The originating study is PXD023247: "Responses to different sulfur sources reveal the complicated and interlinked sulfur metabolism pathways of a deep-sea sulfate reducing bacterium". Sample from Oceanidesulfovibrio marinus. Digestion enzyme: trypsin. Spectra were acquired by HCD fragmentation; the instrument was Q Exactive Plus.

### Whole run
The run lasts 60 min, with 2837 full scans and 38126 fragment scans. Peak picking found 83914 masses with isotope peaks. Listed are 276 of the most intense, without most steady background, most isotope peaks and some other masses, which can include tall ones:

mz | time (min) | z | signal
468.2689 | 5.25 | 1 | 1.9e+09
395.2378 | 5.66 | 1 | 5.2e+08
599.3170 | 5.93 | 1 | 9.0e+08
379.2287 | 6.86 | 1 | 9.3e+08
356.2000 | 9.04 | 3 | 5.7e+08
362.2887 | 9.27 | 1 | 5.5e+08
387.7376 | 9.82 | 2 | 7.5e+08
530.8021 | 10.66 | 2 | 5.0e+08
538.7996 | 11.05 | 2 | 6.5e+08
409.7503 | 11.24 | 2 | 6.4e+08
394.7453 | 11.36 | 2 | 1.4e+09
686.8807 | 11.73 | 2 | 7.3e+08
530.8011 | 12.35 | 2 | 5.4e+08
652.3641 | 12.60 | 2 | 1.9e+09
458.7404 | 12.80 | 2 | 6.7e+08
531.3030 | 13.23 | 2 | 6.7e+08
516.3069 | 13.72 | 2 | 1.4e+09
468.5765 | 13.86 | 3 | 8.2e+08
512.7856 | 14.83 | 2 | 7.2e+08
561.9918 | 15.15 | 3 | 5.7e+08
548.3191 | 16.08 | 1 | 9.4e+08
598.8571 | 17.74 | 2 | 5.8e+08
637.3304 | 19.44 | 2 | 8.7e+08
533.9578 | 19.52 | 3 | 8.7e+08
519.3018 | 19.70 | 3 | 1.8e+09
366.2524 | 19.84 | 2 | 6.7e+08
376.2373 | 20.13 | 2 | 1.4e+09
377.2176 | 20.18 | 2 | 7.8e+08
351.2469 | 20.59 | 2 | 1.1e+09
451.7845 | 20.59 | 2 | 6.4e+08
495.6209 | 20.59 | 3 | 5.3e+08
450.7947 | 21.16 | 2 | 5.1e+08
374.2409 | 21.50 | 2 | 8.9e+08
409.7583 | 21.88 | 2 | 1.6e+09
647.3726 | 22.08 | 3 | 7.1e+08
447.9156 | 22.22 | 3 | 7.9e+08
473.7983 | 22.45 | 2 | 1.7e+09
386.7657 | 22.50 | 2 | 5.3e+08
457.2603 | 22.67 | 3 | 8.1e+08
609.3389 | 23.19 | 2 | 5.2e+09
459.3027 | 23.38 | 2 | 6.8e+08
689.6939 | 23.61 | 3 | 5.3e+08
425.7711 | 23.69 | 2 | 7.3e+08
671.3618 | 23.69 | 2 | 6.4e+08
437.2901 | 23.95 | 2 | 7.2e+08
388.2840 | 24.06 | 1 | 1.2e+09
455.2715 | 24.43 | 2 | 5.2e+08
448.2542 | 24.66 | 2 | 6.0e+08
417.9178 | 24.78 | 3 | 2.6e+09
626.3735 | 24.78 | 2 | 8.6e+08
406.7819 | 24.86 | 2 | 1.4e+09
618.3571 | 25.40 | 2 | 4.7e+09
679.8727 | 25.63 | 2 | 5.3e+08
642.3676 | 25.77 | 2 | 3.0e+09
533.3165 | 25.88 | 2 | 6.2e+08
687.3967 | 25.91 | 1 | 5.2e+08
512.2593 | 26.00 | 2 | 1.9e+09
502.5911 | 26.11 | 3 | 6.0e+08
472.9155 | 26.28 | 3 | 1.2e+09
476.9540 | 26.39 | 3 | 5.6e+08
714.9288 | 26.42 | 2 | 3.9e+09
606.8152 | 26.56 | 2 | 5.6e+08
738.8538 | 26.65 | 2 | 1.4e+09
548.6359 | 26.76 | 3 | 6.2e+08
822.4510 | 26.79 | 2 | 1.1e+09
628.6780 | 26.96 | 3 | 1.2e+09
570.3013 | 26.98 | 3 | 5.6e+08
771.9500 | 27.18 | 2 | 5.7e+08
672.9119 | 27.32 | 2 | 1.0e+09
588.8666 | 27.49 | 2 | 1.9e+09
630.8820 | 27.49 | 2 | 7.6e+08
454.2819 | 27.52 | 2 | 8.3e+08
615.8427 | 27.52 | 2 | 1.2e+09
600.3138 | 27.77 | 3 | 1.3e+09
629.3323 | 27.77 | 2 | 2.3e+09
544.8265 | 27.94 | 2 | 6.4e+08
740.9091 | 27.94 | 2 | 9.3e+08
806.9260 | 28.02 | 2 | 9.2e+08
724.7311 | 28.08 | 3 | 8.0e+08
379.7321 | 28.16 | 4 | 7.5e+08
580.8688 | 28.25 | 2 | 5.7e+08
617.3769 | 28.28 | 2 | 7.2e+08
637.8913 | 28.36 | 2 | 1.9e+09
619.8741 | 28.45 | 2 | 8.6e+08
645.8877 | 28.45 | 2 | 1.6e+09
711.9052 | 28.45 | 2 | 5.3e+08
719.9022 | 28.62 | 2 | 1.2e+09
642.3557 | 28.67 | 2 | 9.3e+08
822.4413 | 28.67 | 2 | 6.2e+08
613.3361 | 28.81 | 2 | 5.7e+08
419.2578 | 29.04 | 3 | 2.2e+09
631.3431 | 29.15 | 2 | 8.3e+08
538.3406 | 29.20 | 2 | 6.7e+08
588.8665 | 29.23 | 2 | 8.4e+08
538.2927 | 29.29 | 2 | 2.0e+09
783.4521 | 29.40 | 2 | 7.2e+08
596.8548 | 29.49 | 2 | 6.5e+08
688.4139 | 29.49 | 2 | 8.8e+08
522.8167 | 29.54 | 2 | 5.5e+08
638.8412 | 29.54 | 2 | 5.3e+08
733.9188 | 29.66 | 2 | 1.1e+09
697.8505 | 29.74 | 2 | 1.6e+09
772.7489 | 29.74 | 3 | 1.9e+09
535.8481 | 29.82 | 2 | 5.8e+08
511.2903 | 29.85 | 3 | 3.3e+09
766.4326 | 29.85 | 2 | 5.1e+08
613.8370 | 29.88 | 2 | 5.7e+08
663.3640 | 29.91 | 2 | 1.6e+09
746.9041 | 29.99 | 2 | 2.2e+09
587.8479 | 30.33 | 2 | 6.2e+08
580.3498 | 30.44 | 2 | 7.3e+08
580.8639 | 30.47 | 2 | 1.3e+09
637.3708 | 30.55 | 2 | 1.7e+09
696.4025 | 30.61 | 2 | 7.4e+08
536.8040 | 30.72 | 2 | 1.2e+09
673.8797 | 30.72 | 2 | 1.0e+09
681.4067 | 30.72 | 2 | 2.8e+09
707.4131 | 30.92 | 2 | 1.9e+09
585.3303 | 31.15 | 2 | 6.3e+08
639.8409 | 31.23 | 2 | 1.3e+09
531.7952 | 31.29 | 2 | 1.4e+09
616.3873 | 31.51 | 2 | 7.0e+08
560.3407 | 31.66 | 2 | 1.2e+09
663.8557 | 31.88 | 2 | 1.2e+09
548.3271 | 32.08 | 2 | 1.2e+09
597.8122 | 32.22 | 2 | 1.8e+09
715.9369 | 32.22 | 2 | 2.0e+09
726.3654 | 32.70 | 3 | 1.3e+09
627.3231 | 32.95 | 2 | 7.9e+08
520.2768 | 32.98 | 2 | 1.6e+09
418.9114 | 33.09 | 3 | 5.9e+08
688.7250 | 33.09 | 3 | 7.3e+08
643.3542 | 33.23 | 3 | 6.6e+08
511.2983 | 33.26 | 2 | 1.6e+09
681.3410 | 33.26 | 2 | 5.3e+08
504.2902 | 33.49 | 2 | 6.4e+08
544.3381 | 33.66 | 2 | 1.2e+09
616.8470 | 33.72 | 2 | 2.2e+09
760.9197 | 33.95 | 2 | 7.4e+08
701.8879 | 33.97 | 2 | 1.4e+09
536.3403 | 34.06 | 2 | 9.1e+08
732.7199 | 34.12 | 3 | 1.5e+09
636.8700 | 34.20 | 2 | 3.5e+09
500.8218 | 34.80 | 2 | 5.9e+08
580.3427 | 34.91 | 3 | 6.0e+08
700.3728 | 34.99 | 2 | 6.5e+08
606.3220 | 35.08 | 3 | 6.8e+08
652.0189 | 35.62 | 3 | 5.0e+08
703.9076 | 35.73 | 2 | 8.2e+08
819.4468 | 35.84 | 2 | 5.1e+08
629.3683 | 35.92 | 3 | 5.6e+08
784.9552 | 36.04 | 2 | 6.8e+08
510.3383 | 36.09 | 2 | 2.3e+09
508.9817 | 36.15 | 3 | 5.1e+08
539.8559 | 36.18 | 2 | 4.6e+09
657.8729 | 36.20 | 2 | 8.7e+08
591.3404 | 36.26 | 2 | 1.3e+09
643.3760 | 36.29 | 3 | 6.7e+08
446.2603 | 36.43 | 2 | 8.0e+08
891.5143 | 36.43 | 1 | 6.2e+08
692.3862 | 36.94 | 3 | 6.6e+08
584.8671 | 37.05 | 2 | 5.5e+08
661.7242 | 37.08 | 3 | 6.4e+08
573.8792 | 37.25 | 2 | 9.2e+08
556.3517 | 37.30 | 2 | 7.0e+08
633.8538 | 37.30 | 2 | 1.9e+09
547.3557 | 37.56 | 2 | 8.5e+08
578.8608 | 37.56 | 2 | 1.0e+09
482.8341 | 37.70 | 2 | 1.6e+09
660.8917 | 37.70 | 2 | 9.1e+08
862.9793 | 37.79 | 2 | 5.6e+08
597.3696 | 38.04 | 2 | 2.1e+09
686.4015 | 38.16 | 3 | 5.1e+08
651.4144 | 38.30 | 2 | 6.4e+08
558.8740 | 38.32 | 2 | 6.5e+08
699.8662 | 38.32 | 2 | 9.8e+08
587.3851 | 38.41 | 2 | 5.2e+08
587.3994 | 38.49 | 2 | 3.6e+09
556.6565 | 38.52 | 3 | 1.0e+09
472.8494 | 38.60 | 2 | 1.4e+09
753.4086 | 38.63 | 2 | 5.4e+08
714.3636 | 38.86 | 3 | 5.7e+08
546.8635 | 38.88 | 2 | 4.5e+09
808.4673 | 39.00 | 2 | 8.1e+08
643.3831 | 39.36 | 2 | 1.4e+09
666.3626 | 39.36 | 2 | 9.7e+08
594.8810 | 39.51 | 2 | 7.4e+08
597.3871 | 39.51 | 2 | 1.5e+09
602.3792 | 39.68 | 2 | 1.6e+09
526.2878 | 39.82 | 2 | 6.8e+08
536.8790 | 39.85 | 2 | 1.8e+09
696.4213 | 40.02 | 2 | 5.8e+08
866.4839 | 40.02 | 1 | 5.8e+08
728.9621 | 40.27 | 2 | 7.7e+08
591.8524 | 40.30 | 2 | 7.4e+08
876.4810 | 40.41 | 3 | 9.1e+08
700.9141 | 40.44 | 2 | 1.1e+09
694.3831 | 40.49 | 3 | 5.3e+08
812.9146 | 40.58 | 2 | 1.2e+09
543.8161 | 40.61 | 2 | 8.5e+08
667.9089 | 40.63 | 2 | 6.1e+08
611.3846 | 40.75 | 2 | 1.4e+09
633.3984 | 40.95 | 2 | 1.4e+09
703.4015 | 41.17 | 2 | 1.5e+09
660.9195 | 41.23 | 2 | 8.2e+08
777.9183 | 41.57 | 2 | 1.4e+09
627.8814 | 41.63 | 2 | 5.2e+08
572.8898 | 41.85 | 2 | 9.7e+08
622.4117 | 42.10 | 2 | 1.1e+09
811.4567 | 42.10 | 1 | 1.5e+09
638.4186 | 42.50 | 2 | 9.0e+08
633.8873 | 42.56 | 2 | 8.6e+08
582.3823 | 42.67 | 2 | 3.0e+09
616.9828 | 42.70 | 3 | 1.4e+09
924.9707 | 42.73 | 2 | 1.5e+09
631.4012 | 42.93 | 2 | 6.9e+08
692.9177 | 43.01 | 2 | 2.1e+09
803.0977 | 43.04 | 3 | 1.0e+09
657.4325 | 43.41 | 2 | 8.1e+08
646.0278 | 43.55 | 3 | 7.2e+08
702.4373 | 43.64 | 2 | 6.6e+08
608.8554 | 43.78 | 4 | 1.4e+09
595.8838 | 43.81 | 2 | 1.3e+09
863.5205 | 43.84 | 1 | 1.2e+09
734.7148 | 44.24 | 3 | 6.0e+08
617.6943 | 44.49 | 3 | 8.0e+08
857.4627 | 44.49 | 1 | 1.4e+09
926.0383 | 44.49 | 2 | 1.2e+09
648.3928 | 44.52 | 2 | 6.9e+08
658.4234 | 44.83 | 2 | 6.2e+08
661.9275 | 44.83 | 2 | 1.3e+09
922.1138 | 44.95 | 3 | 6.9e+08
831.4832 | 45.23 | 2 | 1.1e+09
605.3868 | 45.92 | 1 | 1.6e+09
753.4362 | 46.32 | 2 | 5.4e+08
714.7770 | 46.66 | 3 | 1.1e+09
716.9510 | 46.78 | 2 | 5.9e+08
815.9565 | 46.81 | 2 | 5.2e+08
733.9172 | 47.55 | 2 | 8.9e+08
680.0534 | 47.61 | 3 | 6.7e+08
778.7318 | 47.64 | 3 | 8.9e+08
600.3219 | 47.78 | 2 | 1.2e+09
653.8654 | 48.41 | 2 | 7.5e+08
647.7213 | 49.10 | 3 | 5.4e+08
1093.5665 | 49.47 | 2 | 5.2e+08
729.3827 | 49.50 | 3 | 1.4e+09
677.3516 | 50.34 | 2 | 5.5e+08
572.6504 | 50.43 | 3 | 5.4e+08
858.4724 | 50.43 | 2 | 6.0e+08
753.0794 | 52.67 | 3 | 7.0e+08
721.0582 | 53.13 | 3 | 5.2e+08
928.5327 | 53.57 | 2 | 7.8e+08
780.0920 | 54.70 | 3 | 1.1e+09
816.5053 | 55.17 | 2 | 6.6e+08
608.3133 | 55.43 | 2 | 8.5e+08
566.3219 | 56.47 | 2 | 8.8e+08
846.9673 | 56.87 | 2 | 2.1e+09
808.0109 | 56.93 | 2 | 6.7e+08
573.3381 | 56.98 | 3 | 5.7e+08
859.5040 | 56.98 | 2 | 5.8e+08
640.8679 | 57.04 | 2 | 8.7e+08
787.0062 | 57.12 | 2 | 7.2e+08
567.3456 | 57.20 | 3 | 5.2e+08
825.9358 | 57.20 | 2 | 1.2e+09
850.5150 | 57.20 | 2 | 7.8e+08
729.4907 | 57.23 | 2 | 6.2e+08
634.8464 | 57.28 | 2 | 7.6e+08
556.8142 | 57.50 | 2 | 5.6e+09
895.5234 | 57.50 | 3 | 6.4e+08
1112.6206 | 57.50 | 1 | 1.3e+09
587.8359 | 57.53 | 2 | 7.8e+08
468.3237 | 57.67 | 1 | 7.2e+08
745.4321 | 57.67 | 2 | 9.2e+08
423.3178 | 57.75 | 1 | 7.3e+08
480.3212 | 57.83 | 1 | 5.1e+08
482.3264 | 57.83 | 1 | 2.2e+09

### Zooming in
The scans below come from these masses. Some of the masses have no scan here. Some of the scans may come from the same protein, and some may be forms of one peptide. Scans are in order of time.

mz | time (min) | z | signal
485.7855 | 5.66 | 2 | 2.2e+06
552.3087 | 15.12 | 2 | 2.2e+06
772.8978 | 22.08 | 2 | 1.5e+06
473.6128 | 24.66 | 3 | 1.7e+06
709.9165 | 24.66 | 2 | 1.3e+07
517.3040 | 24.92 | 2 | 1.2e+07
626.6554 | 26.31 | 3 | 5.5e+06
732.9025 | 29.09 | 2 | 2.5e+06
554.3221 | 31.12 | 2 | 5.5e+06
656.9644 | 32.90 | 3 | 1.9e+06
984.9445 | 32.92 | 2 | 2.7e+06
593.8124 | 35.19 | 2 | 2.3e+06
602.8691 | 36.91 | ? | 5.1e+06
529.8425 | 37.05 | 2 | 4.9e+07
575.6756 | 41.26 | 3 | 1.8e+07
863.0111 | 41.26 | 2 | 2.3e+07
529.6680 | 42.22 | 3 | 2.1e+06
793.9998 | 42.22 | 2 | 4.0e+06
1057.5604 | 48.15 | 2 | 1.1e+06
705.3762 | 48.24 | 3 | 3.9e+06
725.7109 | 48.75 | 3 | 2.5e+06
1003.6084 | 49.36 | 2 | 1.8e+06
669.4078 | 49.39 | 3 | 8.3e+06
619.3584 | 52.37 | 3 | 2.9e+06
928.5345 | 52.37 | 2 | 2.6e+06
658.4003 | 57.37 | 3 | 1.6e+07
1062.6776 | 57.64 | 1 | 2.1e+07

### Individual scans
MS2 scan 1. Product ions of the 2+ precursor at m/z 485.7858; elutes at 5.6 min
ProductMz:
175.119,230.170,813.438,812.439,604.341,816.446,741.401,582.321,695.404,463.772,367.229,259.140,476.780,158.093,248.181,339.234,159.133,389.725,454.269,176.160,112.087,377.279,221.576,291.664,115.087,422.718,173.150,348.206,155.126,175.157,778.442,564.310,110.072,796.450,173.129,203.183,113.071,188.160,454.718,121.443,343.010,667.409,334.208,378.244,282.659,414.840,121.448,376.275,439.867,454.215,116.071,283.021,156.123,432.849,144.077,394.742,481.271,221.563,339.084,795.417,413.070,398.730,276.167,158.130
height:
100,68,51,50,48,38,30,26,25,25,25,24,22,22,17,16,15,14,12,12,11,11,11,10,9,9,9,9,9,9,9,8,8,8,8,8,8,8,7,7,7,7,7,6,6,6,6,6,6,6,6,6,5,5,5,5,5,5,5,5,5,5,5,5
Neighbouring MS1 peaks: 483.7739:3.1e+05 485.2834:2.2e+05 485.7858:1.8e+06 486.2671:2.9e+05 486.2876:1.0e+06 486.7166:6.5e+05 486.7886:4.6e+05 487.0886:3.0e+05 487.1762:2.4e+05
Leading candidate: (+229.16)-HGGTLTR
Conf.: 95%
Marked peaks: immonium H 110.072; immonium R-NH3 112.087; y1-NH3 158.093; y1 175.119; whole tag 230.170; y2-NH3 259.140; y2 276.167; b4-H2O 2+ 282.659; b4 2+ 291.664; a1 339.234; b5 2+ 348.206; b1 367.229; b6-H2O 2+ 389.725; b6 2+ 398.730; parent-H2O 2+ 476.780; b3 481.271; b4-H2O 564.310; b4 582.321; y6 604.341; a5 667.409; b5 695.404; b6-H2O 778.442; b6 796.450

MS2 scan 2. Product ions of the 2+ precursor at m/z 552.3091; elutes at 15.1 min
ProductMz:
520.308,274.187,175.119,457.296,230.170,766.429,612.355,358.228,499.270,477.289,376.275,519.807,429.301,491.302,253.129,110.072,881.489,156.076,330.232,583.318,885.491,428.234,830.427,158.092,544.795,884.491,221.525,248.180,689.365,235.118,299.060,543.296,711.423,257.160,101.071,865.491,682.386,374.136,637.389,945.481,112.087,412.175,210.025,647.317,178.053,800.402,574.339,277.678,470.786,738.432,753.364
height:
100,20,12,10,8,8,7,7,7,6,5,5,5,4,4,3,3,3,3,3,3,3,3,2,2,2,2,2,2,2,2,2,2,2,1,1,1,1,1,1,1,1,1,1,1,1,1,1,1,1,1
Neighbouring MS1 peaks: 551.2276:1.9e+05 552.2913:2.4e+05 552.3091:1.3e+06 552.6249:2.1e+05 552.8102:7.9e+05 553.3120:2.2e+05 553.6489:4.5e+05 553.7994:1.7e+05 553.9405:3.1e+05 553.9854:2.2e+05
Leading candidate: (+229.16)-QVPM(+15.99)EVR
Conf.: 98%
Marked peaks: immonium Q 101.071; immonium R-NH3 112.087; y1-NH3 158.092; y1 175.119; whole tag 230.170; y2-NH3 257.160; y2 274.187; a1 330.232; b1 358.228; internal PM(+15.99)E 374.136; a2 429.301; b2 457.296; parent-CH4SO 2+ 520.308; parent-H2O 2+ 543.296; y5-CH4SO 583.318; b4-CH4SO 637.389; y5 647.317; y6-CH4SO 682.386; b5-CH4SO 766.429; b5 830.427; b6-CH4SO 865.491

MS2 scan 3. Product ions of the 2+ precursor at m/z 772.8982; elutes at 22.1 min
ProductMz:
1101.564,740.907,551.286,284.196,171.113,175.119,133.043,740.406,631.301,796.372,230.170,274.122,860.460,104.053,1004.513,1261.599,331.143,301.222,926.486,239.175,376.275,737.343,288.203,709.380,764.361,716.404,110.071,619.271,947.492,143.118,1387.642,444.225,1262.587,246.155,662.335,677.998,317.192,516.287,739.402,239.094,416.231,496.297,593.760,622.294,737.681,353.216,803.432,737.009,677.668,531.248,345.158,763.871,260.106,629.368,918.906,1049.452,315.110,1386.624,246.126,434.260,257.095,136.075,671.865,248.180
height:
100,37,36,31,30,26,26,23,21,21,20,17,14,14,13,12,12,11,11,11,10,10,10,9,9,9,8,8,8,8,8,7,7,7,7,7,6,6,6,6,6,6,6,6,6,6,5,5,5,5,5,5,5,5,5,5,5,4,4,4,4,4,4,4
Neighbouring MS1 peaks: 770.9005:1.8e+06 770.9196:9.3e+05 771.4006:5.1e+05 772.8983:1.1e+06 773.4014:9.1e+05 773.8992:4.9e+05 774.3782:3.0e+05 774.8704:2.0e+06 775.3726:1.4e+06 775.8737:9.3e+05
Leading candidate: VAIC(+57.02)PGSGSSLAQAAR
Conf.: 99%
Marked peaks: immonium C(cam) 133.043; a2 143.118; b2 171.113; y1 175.119; internal IC(+57.02)-CO 246.126; y2 246.155; internal IC(+57.02) 274.122; b3 284.196; internal C(+57.02)PG 315.110; y3 317.192; internal AIC(+57.02) 345.158; a4 416.231; b4 444.225; y5 516.287; y12 2+ 551.286; y13-H2O 2+ 622.294; y6 629.368; y13 2+ 631.301; y7 716.404; y8 803.432; y9 860.460; y10 947.492; y11 1004.513; y12 1101.564; y13 1261.599

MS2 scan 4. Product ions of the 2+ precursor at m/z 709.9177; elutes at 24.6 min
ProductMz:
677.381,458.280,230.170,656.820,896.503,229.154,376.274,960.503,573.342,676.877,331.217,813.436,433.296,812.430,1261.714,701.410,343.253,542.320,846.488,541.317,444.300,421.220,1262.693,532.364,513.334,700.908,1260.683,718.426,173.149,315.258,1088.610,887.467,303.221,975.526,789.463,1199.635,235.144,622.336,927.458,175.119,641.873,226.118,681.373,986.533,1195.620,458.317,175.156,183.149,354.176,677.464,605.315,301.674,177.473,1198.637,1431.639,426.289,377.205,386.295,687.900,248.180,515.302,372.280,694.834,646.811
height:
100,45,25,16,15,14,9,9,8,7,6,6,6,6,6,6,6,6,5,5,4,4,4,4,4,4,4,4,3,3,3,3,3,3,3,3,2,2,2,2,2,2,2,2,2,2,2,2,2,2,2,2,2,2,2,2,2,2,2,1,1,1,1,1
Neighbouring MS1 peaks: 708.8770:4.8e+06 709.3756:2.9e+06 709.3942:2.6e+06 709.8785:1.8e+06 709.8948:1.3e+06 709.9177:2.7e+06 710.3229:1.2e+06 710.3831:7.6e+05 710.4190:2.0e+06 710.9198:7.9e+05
Leading candidate: (+229.16)-TLEGAGEVGK(+229.16)
Conf.: 99%
Marked peaks: whole tag 230.170; a1 303.221; b1 331.217; y1 376.274; b2-H2O 426.289; y2 433.296; b2 444.300; y3 532.364; b3 573.342; parent-H2O 2+ 700.908; parent-H2O 2+ iso1 701.410; y5 718.426; y6 789.463; y7 846.488; b7 887.467; y8 975.526; b8 986.533; y9 1088.610

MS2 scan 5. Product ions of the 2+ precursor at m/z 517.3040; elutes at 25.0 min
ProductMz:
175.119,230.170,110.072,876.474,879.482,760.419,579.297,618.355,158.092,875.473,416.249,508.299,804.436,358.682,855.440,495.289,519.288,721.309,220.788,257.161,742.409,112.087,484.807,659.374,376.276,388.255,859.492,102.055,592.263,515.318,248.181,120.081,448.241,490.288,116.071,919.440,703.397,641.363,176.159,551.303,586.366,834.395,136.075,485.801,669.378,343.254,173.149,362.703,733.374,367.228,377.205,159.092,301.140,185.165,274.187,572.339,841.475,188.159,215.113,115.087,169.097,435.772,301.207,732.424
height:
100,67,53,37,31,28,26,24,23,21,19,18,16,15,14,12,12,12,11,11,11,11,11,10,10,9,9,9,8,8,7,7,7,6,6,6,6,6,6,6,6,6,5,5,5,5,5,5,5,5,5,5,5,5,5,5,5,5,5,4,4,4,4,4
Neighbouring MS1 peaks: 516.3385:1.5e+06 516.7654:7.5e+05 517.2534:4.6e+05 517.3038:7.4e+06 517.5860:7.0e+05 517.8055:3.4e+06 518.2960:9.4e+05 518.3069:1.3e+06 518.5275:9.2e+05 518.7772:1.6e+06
Leading candidate: (+229.16)-WVGSTVR
Conf.: 75%
Marked peaks: immonium R-NH3 112.087; y1-NH3 158.092; immonium W 159.092; y1 175.119; whole tag 230.170; y2-NH3 257.161; y2 274.187; a1 388.255; b1 416.249; parent-H2O 2+ 508.299; b2 515.318; y5 519.288; b3 572.339; y6 618.355; b4-H2O 641.363; b4 659.374; a5 732.424; b5-H2O 742.409; b5 760.419; b6-H2O 841.475; b6 859.492

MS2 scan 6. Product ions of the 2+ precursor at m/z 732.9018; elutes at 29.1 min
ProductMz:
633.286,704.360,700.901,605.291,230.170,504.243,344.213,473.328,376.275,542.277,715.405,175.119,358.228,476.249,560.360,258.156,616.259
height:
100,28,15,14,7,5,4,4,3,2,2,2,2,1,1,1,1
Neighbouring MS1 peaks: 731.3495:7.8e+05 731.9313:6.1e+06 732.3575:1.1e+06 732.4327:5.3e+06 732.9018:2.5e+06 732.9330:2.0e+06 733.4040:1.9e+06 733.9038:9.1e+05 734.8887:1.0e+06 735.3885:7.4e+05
Leading candidate: (+229.16)-QVLTLETEM(+15.99)R
Conf.: 60%
Other contenders: (+229.16)-GGC(+57.02)TLSAVSINR picked at isotope +1 (10%)
The evidence is split between these peptides.
Marked peaks, taking the likeliest candidate: y1 175.119; whole tag 230.170; y2-CH4SO 258.156; b1 358.228; parent-CH4SO 2+ 700.901

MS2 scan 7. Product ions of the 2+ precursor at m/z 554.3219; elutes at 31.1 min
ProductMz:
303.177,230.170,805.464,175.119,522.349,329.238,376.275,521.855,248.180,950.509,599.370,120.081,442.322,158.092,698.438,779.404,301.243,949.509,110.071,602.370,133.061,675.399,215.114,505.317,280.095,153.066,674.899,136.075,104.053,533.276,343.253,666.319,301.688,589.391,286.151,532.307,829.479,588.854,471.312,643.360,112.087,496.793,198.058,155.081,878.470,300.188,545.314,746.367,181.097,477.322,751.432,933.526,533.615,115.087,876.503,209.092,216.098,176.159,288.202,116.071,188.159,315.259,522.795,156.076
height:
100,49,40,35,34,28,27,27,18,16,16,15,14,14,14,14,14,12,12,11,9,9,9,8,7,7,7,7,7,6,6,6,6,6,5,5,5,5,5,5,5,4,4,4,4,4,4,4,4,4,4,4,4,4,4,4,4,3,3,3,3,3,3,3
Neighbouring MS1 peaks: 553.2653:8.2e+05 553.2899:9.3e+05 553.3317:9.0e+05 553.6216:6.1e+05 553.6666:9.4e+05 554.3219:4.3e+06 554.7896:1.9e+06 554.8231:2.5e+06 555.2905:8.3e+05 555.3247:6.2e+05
Leading candidate: (+229.16)-VIFTDAGR
Conf.: 99%
Marked peaks: immonium R-NH3 112.087; immonium F 120.081; y1-NH3 158.092; y1 175.119; y2-NH3 215.114; whole tag 230.170; y3-NH3 286.151; a1 301.243; y3 303.177; b1 329.238; b2 442.322; parent-H2O 2+ 545.314; b3 589.391; y6 666.319; y7 779.404; b5 805.464; b6 876.503; b7 933.526

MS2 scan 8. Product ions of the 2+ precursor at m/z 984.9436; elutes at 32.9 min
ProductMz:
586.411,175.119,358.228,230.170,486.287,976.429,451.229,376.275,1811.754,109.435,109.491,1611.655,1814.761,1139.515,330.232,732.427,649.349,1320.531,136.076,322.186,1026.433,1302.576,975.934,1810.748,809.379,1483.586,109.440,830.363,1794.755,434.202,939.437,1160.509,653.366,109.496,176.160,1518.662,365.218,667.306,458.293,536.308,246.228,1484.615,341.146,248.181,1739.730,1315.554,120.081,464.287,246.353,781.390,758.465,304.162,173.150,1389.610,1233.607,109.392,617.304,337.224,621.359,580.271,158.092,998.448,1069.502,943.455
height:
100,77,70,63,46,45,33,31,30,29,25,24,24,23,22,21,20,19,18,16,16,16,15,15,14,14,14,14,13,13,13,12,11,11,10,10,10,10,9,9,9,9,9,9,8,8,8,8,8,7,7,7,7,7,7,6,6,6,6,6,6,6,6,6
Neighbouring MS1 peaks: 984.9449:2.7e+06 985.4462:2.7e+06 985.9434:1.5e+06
Leading candidate: (+229.16)-QQYC(+57.02)GC(+57.02)LYSEFER
Conf.: 99%
Marked peaks: immonium F 120.081; immonium Y 136.076; y1-NH3 158.092; y1 175.119; whole tag 230.170; y2 304.162; a1 330.232; b1 358.228; y3-NH3 434.202; y3 451.229; a2 458.293; b2 486.287; y4 580.271; a3 621.359; b3 649.349; y5 667.306; a4 781.390; b4 809.379; y6 830.363; y7 943.455; parent-H2O 2+ 975.934; parent-NH3 2+ 976.429; b6 1026.433; b7 1139.515; y9 1160.509; b8 1302.576; y10 1320.531; b9 1389.610; y11 1483.586; b10 1518.662; y12 1611.655; b12 1794.755

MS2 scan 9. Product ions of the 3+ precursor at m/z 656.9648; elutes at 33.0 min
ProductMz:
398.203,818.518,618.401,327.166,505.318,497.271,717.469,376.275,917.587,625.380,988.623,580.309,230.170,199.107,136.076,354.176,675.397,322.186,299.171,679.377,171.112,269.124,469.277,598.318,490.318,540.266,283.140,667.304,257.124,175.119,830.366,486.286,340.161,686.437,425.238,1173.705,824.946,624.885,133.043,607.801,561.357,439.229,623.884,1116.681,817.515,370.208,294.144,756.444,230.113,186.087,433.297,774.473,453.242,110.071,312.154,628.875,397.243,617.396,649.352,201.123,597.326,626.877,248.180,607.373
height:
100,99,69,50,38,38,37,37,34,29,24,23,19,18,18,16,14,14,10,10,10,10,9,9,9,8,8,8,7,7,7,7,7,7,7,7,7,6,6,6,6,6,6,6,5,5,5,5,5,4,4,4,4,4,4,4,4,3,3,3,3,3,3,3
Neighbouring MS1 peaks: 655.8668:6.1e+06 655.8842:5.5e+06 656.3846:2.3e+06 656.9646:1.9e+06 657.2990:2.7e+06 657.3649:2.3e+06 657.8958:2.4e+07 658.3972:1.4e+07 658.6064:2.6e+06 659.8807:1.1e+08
Same neutral mass as scan 8, at another charge and at about the same time. The peaks in common include scan 8's b2, b3, y1, y5 and y6.
Leading candidate: (+229.16)-QQYC(+57.02)GC(+57.02)LYSEFER
Conf.: 90%
Marked peaks: immonium C(cam) 133.043; immonium Y 136.076; y1 175.119; whole tag 230.170; b2 486.286; b3 649.352; y5 667.304; y6 830.366

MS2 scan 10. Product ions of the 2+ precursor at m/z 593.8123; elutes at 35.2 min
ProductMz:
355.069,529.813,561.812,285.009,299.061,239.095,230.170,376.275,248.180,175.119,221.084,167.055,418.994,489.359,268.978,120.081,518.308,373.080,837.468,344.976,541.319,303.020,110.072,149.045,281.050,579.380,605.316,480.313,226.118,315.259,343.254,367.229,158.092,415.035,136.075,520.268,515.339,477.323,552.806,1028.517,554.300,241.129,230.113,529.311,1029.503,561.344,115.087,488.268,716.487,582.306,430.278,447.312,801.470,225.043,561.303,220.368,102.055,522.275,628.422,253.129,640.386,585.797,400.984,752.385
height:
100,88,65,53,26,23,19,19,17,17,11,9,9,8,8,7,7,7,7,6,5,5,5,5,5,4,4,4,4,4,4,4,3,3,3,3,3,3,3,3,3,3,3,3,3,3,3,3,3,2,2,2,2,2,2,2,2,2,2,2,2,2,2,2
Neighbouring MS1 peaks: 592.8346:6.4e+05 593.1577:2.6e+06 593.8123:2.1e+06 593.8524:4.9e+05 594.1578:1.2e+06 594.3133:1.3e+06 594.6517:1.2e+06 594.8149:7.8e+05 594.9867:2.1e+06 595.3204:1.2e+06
Leading candidate: (+229.16)-LM(+15.99)DFIM(+15.99)R
Conf.: 90%
Marked peaks: immonium F 120.081; y1-NH3 158.092; y1 175.119; whole tag 230.170; a1 315.259; b1 343.254; y4-CH4SO 518.308; b3-CH4SO 541.319; parent-CH4SO 2+ 561.812; y4 582.306; b3 605.316; b4 752.385; b5-CH4SO 801.470

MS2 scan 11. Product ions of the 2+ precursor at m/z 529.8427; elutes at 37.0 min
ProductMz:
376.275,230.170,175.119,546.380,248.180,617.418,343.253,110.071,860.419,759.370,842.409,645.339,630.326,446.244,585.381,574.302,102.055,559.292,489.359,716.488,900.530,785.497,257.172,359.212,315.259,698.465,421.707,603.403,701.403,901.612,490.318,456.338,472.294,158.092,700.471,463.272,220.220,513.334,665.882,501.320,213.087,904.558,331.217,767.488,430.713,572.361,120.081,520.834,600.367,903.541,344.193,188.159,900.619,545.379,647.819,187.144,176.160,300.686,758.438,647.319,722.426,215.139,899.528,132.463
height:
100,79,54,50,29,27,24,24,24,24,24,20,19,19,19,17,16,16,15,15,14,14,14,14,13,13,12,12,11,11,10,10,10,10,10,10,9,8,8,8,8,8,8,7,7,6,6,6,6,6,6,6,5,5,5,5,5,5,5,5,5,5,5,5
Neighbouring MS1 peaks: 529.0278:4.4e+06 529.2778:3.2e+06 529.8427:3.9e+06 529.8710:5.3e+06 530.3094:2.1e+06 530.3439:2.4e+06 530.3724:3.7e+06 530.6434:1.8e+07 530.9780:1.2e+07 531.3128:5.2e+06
Leading candidate: (+229.16)-ELIISVR
Conf.: 75%
Marked peaks: immonium E 102.055; y1-NH3 158.092; y1 175.119; whole tag 230.170; a1 331.217; y3-NH3 344.193; b1 359.212; b2 472.294; parent-H2O 2+ 520.834; b3 585.381; b4 698.465; y6 700.471; b5-H2O 767.488; b5 785.497

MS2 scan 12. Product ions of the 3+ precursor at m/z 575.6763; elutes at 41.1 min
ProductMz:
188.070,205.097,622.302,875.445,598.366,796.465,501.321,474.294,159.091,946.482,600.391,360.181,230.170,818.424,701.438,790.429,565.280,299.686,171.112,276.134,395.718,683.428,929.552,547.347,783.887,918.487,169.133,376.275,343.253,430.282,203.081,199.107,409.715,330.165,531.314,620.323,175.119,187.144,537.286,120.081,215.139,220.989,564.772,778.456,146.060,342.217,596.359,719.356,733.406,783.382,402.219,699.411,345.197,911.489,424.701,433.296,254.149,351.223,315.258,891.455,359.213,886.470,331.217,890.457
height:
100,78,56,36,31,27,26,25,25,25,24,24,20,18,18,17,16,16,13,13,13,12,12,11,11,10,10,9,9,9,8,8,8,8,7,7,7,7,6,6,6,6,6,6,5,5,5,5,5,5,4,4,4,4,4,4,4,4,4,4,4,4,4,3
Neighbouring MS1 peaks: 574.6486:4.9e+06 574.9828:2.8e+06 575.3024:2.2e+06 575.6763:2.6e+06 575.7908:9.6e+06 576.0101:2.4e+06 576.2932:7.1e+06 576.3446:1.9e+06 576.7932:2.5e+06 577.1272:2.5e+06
Leading candidate: (+229.16)-TVAVTLDPTPAAIAR
Conf.: 99%
Marked peaks: y1 175.119; whole tag 230.170; y6 2+ 299.686; internal TLD 330.165; b1 331.217; y3-NH3 342.217; b2 430.282; b3 501.321; y6 598.366; b4 600.391; b5-H2O 683.428; y7 699.411; b5 701.438; y8-H2O 778.456; y8 796.465; y9 911.489; b7 929.552

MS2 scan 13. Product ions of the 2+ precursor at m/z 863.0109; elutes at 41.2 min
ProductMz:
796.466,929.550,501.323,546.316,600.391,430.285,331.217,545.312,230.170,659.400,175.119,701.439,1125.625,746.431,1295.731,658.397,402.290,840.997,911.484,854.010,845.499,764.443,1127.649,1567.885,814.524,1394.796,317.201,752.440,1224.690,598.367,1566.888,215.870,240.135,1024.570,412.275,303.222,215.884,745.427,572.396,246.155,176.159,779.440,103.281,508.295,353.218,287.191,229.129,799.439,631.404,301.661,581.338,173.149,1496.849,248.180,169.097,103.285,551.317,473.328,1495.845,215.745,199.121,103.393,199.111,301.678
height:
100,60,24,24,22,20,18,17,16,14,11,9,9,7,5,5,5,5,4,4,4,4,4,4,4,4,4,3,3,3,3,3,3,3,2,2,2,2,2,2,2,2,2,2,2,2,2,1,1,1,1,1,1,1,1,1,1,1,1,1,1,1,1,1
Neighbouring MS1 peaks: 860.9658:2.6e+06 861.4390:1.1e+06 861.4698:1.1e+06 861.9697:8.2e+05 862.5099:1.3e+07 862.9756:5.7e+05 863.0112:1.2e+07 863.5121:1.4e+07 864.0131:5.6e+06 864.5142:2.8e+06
The same neutral mass as scan 12, at another charge and at about the same time. Shared peaks include that scan's b3, b4, b5, b7, y1, y6, y8 and y9.
Leading candidate: (+229.16)-TVAVTLDPTPAAIAR
Conf.: 99%
Marked peaks: internal PA 169.097; y1 175.119; y2-NH3 229.129; whole tag 230.170; internal PAA 240.135; y2 246.155; a1 303.222; b1 331.217; internal PAAI 353.218; a2 402.290; b2-H2O 412.275; b2 430.285; a3 473.328; b3 501.323; internal PTPAAI 551.317; a4 572.396; y6-NH3 581.338; y6 598.367; b4 600.391; b5 701.439; y8-NH3 779.440; y8 796.466; b6 814.524; parent-H2O 2+ 854.010; y9 911.484; b7 929.550; y10 1024.570; y11 1125.625; b9 1127.649; b11 1295.731; y14 1394.796

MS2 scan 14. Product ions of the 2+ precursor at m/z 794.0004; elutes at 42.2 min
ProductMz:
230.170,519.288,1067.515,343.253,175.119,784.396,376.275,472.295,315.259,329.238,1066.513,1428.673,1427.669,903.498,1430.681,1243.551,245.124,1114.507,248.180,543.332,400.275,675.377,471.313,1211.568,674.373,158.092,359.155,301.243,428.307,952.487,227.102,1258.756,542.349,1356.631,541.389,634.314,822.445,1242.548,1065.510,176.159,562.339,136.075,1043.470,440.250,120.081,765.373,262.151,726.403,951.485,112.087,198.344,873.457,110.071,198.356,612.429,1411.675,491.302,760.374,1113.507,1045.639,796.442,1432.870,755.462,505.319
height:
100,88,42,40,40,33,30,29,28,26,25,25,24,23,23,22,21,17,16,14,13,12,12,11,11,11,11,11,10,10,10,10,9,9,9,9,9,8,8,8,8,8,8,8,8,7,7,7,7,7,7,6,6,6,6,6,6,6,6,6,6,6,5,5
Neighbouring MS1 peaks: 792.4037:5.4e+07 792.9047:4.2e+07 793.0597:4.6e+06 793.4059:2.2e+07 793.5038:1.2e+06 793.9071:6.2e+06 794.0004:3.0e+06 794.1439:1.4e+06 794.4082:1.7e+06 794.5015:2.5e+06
Leading candidate: (+229.16)-VAAAGGVLTLEK(+229.16)
Conf.: 90%
Marked peaks: whole tag 230.170; a1 301.243; b1 329.238; y1 376.275; b2 400.275; b3 471.313; y2 505.319; b4 542.349; b7 755.462; y8 1045.639; y11 1258.756
Looks chimeric with: (+229.16)-IEAMFEDGSISR [z=2] - y1 175.119; y2 262.151; b2 472.295; y5 519.288; b3 543.332; y6 634.314; b4 674.373; b7 1065.510

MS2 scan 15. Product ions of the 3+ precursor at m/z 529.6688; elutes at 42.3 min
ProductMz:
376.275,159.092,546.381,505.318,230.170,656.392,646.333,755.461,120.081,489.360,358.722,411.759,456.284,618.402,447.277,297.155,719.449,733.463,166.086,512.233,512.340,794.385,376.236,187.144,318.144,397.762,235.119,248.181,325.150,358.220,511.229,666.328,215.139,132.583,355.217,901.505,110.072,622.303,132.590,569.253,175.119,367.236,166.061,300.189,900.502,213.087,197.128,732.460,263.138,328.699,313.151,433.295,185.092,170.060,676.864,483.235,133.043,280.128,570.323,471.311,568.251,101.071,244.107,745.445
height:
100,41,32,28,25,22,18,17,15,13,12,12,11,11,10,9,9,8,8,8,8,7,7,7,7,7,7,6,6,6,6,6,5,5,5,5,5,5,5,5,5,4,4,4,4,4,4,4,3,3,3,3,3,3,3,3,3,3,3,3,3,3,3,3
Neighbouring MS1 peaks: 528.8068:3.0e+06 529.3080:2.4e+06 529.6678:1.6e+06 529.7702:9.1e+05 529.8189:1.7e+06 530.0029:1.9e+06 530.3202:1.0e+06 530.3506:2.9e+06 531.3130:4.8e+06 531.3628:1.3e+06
The same neutral mass as scan 14, in a different charge state and at about the same time. The peaks in common include that scan's b3, b7, y1 and y2.
Leading candidate: (+229.16)-VAAAGGVLTLEK(+229.16)
Conf.: 99%
Marked peaks: whole tag 230.170; y1 376.275; b3 471.311; y2 505.318; y3 618.402; b6 656.392; y4 719.449; b7 755.461

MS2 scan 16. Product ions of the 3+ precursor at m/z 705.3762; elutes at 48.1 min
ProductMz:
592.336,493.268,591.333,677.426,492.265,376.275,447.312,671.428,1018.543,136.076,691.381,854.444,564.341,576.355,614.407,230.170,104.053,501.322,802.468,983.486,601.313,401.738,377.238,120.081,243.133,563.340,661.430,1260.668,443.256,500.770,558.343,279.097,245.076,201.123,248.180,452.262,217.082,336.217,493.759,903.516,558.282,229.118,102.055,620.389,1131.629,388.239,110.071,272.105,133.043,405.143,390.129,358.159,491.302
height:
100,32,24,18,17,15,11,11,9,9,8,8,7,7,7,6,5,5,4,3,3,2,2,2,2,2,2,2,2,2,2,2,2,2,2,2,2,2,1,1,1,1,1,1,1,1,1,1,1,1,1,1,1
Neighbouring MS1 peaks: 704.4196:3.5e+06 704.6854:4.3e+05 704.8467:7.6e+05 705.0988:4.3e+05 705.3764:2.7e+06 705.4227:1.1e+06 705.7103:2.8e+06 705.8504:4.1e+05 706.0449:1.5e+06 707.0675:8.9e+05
Leading candidate: (+229.16)-SALLGMTDLEYDEAK(+229.16)
Conf.: 99%
Marked peaks: immonium E 102.055; immonium M 104.053; immonium Y 136.076; whole tag 230.170; internal DLE 358.159; y1 376.275; b2 388.239; internal GMTD 405.143; y2 447.312; b3 501.322; y3-H2O 558.343; y3 576.355; b4 614.407; b5 671.428; y4 691.381; b6 802.468; y5 854.444; b7 903.516; y6 983.486; b8 1018.543; b9 1131.629; b10 1260.668

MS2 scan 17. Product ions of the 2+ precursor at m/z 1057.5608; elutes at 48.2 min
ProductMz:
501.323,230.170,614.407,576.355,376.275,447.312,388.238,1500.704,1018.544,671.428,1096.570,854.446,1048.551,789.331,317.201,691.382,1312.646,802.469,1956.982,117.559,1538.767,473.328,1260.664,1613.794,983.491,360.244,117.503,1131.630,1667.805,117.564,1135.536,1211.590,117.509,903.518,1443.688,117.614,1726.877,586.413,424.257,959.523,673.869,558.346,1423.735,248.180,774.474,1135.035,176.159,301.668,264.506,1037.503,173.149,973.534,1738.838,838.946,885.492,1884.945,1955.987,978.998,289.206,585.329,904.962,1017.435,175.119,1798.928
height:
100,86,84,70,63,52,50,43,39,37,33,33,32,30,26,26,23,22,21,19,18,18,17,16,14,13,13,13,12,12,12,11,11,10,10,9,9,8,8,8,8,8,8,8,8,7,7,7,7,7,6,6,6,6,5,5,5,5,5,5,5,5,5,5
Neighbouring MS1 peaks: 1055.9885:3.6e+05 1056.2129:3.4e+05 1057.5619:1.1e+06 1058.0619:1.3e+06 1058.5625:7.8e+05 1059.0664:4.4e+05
Same neutral mass as scan 16, in a different charge state and at about the same time. Recurring here: that scan's b9, b10, y1, y2, y3, y4, y5 and y6.
Leading candidate: (+229.16)-SALLGMTDLEYDEAK(+229.16)
Conf.: 99%
Marked peaks: whole tag 230.170; a1 289.206; b1 317.201; a2 360.244; y1 376.275; b2 388.238; y2 447.312; a3 473.328; b3 501.323; y3-H2O 558.346; y3 576.355; a4 586.413; b4 614.407; b5 671.428; y4 691.382; a6 774.474; b6 802.469; y5 854.446; b7 903.518; y6 983.491; b8 1018.544; parent-H2O 2+ 1048.551; y7 1096.570; b9 1131.630; y8 1211.590; b10 1260.664; y9 1312.646; b11 1423.735; y10 1443.688; y11 1500.704; b12 1538.767; y12 1613.794; b13 1667.805; y13 1726.877; b14 1738.838

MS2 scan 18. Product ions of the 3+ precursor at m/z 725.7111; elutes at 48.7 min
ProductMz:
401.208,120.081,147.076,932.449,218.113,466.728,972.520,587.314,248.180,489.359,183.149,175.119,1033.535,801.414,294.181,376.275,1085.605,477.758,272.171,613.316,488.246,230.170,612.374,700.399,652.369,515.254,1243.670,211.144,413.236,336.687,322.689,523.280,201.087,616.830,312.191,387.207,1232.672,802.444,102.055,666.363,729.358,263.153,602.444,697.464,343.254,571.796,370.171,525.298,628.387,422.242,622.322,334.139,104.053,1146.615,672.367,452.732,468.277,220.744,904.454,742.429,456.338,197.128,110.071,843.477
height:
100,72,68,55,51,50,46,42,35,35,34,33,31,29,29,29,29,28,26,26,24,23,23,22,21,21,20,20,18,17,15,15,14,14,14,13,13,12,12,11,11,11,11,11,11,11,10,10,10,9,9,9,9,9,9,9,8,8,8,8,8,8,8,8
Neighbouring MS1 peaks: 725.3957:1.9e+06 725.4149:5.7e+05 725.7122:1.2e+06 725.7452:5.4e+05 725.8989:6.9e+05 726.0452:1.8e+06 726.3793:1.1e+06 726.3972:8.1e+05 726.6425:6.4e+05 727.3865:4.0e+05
Leading candidate: (+229.16)-THGFEMPLTMTLVTPDR
Conf.: 99%
Marked peaks: immonium E 102.055; immonium M 104.053; immonium H 110.071; immonium F 120.081; y1 175.119; internal PL-CO 183.149; internal PL 211.144; whole tag 230.170; b3 2+ 263.153; internal PLT-H2O 294.181; internal PLT 312.191; internal GFE 334.139; b4 2+ 336.687; y3-NH3 370.171; b5 2+ 401.208; b6 2+ 466.728; b2 468.277; y4 488.246; b7 2+ 515.254; b3 525.298; b8 2+ 571.796; y5 587.314; b9-H2O 2+ 613.316; b9 2+ 622.322; b4 672.367; y6 700.399; b11-H2O 2+ 729.358; b5 801.414; a6 904.454; b6 932.449; y9 1033.535; y10 1146.615; y11 1243.670

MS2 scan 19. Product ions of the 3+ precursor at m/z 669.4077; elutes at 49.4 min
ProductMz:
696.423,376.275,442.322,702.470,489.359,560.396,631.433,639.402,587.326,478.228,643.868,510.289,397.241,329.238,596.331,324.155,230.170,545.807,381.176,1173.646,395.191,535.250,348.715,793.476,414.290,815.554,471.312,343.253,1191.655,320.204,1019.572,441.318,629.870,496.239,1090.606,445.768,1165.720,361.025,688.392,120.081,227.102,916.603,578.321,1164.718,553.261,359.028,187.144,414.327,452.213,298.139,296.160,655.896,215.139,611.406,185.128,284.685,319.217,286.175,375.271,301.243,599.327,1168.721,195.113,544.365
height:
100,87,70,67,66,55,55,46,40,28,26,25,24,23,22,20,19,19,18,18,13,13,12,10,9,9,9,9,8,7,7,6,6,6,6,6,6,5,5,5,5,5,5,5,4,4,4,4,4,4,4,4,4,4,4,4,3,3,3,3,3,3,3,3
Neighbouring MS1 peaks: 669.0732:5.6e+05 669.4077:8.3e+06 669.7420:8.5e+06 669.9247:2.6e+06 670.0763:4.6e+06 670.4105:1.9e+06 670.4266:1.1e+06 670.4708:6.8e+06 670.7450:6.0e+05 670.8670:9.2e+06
Leading candidate: (+229.16)-IAGPAGPPEATIAAALK(+229.16)
Conf.: 99%
Marked peaks: internal IA 185.128; internal TI-CO 187.144; internal PP 195.113; internal TI 215.139; internal PE 227.102; whole tag 230.170; internal ATI 286.175; internal PEA 298.139; internal PPE 324.155; b1 343.253; y1 376.275; internal GPPE 381.176; internal PPEA 395.191; b2 414.290; b3 471.312; y2 489.359; internal PPEAT 496.239; y3 560.396; a5 611.406; y4 631.433; b5 639.402; y11 2+ 655.896; b6 696.423; y5 702.470; b7 793.476; y6 815.554; y7 916.603; b9 1019.572; b10 1090.606; b11-H2O 1173.646; b11 1191.655

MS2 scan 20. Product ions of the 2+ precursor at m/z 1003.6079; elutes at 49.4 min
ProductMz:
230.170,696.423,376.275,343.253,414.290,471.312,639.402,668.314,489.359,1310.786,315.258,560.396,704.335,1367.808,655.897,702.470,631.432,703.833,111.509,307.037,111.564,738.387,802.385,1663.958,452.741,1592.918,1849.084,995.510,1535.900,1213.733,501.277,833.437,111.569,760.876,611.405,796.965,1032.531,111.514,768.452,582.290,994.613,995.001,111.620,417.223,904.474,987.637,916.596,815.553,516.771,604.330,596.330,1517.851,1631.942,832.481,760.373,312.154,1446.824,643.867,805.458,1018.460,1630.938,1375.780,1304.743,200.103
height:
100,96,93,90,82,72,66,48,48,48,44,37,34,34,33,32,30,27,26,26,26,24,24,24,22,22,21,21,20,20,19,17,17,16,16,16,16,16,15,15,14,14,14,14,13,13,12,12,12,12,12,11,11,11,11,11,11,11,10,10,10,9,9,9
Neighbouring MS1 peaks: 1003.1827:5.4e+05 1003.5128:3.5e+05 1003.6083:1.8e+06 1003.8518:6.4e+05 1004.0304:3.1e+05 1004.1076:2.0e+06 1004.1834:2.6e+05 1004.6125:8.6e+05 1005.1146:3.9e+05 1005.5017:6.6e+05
The same neutral mass as scan 19, in a different charge state and at about the same time. Recurring here: that scan's y1, y2, y3, y4, y5, y6, y7 and y11 2+.
Leading candidate: (+229.16)-IAGPAGPPEATIAAALK(+229.16)
Conf.: 99%
Marked peaks: whole tag 230.170; a1 315.258; b1 343.253; y1 376.275; b2 414.290; b3 471.312; y2 489.359; y3 560.396; a5 611.405; y4 631.432; b5 639.402; y11 2+ 655.897; b6 696.423; y5 702.470; y14 2+ 768.452; y15 2+ 796.965; y6 815.553; y16 2+ 832.481; y7 916.596; y8 987.637; y10 1213.733; b12 1304.743; y11 1310.786; y12 1367.808; b13 1375.780; b14 1446.824; b15 1517.851; y14 1535.900; y15 1592.918; b16 1630.938; b16 iso1 1631.942; y16 1663.958

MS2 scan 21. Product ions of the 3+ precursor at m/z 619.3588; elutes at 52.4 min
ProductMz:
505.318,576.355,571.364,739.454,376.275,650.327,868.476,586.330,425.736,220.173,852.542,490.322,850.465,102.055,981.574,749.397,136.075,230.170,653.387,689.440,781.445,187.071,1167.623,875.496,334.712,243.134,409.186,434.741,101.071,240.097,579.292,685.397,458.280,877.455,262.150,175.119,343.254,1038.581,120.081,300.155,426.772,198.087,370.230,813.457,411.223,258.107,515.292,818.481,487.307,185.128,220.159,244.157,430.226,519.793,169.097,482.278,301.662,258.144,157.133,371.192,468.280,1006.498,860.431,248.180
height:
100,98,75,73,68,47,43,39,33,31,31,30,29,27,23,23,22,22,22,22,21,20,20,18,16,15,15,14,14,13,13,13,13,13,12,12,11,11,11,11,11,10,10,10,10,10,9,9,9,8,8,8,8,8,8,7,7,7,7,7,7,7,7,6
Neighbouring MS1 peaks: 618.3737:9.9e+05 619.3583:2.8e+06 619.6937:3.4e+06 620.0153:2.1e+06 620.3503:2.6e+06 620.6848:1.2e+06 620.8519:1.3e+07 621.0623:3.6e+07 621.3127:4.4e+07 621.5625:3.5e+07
Leading candidate: (+229.16)-IFYQSLGELAEK(+229.16)
Conf.: 99%
Marked peaks: immonium Q 101.071; immonium E 102.055; immonium F 120.081; immonium Y 136.075; internal LA-CO 157.133; internal LA 185.128; internal GE 187.071; whole tag 230.170; internal EL 243.134; y2-H2O 2+ 244.157; internal SLG 258.144; internal LGE 300.155; b1 343.254; internal GELA 371.192; y1 376.275; y2-H2O 487.307; b2 490.322; y2 505.318; y3 576.355; b3 653.387; y4 689.440; b4 781.445; y5 818.481; b5-H2O 850.465; b5 868.476; y6 875.496; b7 1038.581; b8 1167.623

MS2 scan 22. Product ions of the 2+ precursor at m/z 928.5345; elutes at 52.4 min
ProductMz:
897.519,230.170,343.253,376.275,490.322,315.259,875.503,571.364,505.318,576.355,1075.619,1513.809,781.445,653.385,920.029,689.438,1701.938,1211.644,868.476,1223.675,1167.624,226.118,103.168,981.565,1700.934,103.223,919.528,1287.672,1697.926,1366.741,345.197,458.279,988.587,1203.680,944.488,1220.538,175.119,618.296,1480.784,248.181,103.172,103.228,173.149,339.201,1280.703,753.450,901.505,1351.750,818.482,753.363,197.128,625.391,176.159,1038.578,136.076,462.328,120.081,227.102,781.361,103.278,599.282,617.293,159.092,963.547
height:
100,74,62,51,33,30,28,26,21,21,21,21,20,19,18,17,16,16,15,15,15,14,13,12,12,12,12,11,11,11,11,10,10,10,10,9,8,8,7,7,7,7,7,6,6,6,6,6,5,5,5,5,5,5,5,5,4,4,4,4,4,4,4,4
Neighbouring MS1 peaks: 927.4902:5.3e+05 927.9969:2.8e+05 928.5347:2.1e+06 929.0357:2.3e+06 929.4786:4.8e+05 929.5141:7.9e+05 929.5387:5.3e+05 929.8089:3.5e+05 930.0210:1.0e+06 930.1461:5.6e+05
The same neutral mass as scan 21, in a different charge state and at about the same time. Recurring here: that scan's b7, b8, y1, y2, y3, y4, y5 and y6.
Leading candidate: (+229.16)-IFYQSLGELAEK(+229.16)
Conf.: 99%
Marked peaks: immonium F 120.081; immonium Y 136.076; whole tag 230.170; a1 315.259; b1 343.253; y1 376.275; a2 462.328; b2 490.322; y2 505.318; y3 576.355; a3 625.391; b3 653.385; y4 689.438; a4 753.450; b4 781.445; y5 818.482; b5 868.476; y6 875.503; parent-H2O 2+ 919.528; parent-H2O 2+ iso1 920.029; b6-H2O 963.547; b6 981.565; y7 988.587; b7 1038.578; y8 1075.619; b8 1167.624; y9 1203.680; b9 1280.703; b10 1351.750; y10 1366.741; b11 1480.784; y11 1513.809

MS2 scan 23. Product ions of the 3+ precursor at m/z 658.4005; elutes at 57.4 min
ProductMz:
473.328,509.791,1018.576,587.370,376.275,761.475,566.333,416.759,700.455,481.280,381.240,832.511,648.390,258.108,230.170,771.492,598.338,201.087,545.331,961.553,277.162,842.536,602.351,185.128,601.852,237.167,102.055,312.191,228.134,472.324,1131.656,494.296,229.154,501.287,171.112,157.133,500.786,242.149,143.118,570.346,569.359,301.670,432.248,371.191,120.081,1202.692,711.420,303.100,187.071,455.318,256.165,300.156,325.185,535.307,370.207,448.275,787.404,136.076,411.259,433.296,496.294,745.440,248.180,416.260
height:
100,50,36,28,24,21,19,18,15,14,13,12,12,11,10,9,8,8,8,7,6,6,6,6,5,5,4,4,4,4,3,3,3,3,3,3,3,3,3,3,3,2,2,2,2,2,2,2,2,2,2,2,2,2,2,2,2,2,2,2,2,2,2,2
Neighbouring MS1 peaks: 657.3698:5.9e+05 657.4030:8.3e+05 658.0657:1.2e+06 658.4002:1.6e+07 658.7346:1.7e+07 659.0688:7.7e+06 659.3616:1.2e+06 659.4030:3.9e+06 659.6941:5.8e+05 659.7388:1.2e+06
Leading candidate: (+229.16)-FASLLAEGLAALNPK(+229.16)
Conf.: 99%
Marked peaks: immonium E 102.055; immonium F 120.081; internal GL-CO 143.118; internal LA-CO 157.133; internal GL 171.112; internal LA 185.128; internal EG 187.071; internal AE 201.087; internal LN 228.134; whole tag 230.170; y2 2+ 237.167; internal GLA 242.149; internal LAA 256.165; internal AEG 258.108; internal EGL 300.156; internal LNP 325.185; internal AALN 370.207; internal LAEG 371.191; y1 376.275; b2 448.275; y2-H2O 455.318; y2 473.328; b3 535.307; y3-H2O 569.359; y3-NH3 570.346; y3 587.370; b4 648.390; y4 700.455; b5 761.475; y5 771.492; b6 832.511; y6 842.536; b7 961.553; b8 1018.576; b9 1131.656; b10 1202.692

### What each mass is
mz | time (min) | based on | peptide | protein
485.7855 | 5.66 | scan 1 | (+229.16)-HGGTLTR | hybD
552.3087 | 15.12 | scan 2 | (+229.16)-QVPM(+15.99)EVR | rpsG
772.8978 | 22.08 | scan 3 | VAIC(+57.02)PGSGSSLAQAAR | GTP cyclohydrolase 1 type 2 homolog (A0A6P1ZIW4)
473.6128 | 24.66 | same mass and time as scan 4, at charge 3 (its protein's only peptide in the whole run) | (+229.16)-TLEGAGEVGK(+229.16) | RNA pseudouridine synthase (A0ABX6NJY9) (rests on one peptide)
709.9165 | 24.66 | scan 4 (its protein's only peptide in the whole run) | (+229.16)-TLEGAGEVGK(+229.16) | RNA pseudouridine synthase (A0ABX6NJY9) (rests on one peptide)
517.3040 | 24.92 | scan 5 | (+229.16)-WVGSTVR (uncertain) | Histidine phosphatase family protein (A0ABX6NKU6), if the peptide is right
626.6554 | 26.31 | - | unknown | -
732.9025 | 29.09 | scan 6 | (+229.16)-QVLTLETEM(+15.99)R (uncertain) | Two-component system response regulator (A0A6P1ZHB4), if the peptide is right
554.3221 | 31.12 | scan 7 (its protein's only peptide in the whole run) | (+229.16)-VIFTDAGR | Glycosyltransferase RgtA/B/C/D-like domain-containing protein (A0ABX6NCT6) (rests on one peptide)
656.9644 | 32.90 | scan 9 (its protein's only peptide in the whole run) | (+229.16)-QQYC(+57.02)GC(+57.02)LYSEFER | queH (rests on one peptide)
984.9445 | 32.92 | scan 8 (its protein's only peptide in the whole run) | (+229.16)-QQYC(+57.02)GC(+57.02)LYSEFER | queH (rests on one peptide)
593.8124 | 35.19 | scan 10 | (+229.16)-LM(+15.99)DFIM(+15.99)R | hybD
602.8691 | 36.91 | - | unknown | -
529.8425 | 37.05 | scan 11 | (+229.16)-ELIISVR (uncertain) | -
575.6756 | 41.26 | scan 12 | (+229.16)-TVAVTLDPTPAAIAR | GTP cyclohydrolase 1 type 2 homolog (A0A6P1ZIW4)
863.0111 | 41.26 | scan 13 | (+229.16)-TVAVTLDPTPAAIAR | GTP cyclohydrolase 1 type 2 homolog (A0A6P1ZIW4)
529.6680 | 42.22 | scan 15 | (+229.16)-VAAAGGVLTLEK(+229.16) | Histidine phosphatase family protein (A0ABX6NKU6)
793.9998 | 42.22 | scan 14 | (+229.16)-VAAAGGVLTLEK(+229.16) | Histidine phosphatase family protein (A0ABX6NKU6)
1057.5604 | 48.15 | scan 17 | (+229.16)-SALLGMTDLEYDEAK(+229.16) | FAD-binding oxidoreductase (A0ABX6NBJ7)
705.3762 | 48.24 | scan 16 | (+229.16)-SALLGMTDLEYDEAK(+229.16) | FAD-binding oxidoreductase (A0ABX6NBJ7)
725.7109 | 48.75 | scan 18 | (+229.16)-THGFEMPLTMTLVTPDR | FAD-binding oxidoreductase (A0ABX6NBJ7)
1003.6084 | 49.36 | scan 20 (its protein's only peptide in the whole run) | (+229.16)-IAGPAGPPEATIAAALK(+229.16) | folK (rests on one peptide)
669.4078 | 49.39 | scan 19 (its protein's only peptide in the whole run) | (+229.16)-IAGPAGPPEATIAAALK(+229.16) | folK (rests on one peptide)
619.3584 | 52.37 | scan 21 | (+229.16)-IFYQSLGELAEK(+229.16) | rpsG
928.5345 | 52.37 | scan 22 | (+229.16)-IFYQSLGELAEK(+229.16) | rpsG
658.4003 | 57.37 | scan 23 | (+229.16)-FASLLAEGLAALNPK(+229.16) | GTP cyclohydrolase 1 type 2 homolog (A0A6P1ZIW4)
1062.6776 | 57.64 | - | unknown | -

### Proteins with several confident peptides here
- Scans 1 and 10: 2 peptides of HyaD/HybD family hydrogenase maturation endopeptidase (hybD, A0A6P1ZK69). These scans cover residues 57-63 and 160-166 of its 169 residues.
- Scans 2, 21 and 22: 2 peptides of Small ribosomal subunit protein uS7 (rpsG, A0A6P1ZH07). These scans cover residues 42-53 and 86-92 of its 156 residues.
- Scans 3, 12, 13 and 23: 3 peptides of GTP cyclohydrolase 1 type 2 homolog (DQK91_07105, A0A6P1ZIW4). These scans cover residues 41-55, 259-274 and 314-328 of its 349 residues.
- Scans 16, 17 and 18: 2 peptides of FAD-binding oxidoreductase (E8L03_03070, A0ABX6NBJ7). These scans cover residues 415-431 and 472-486 of its 521 residues.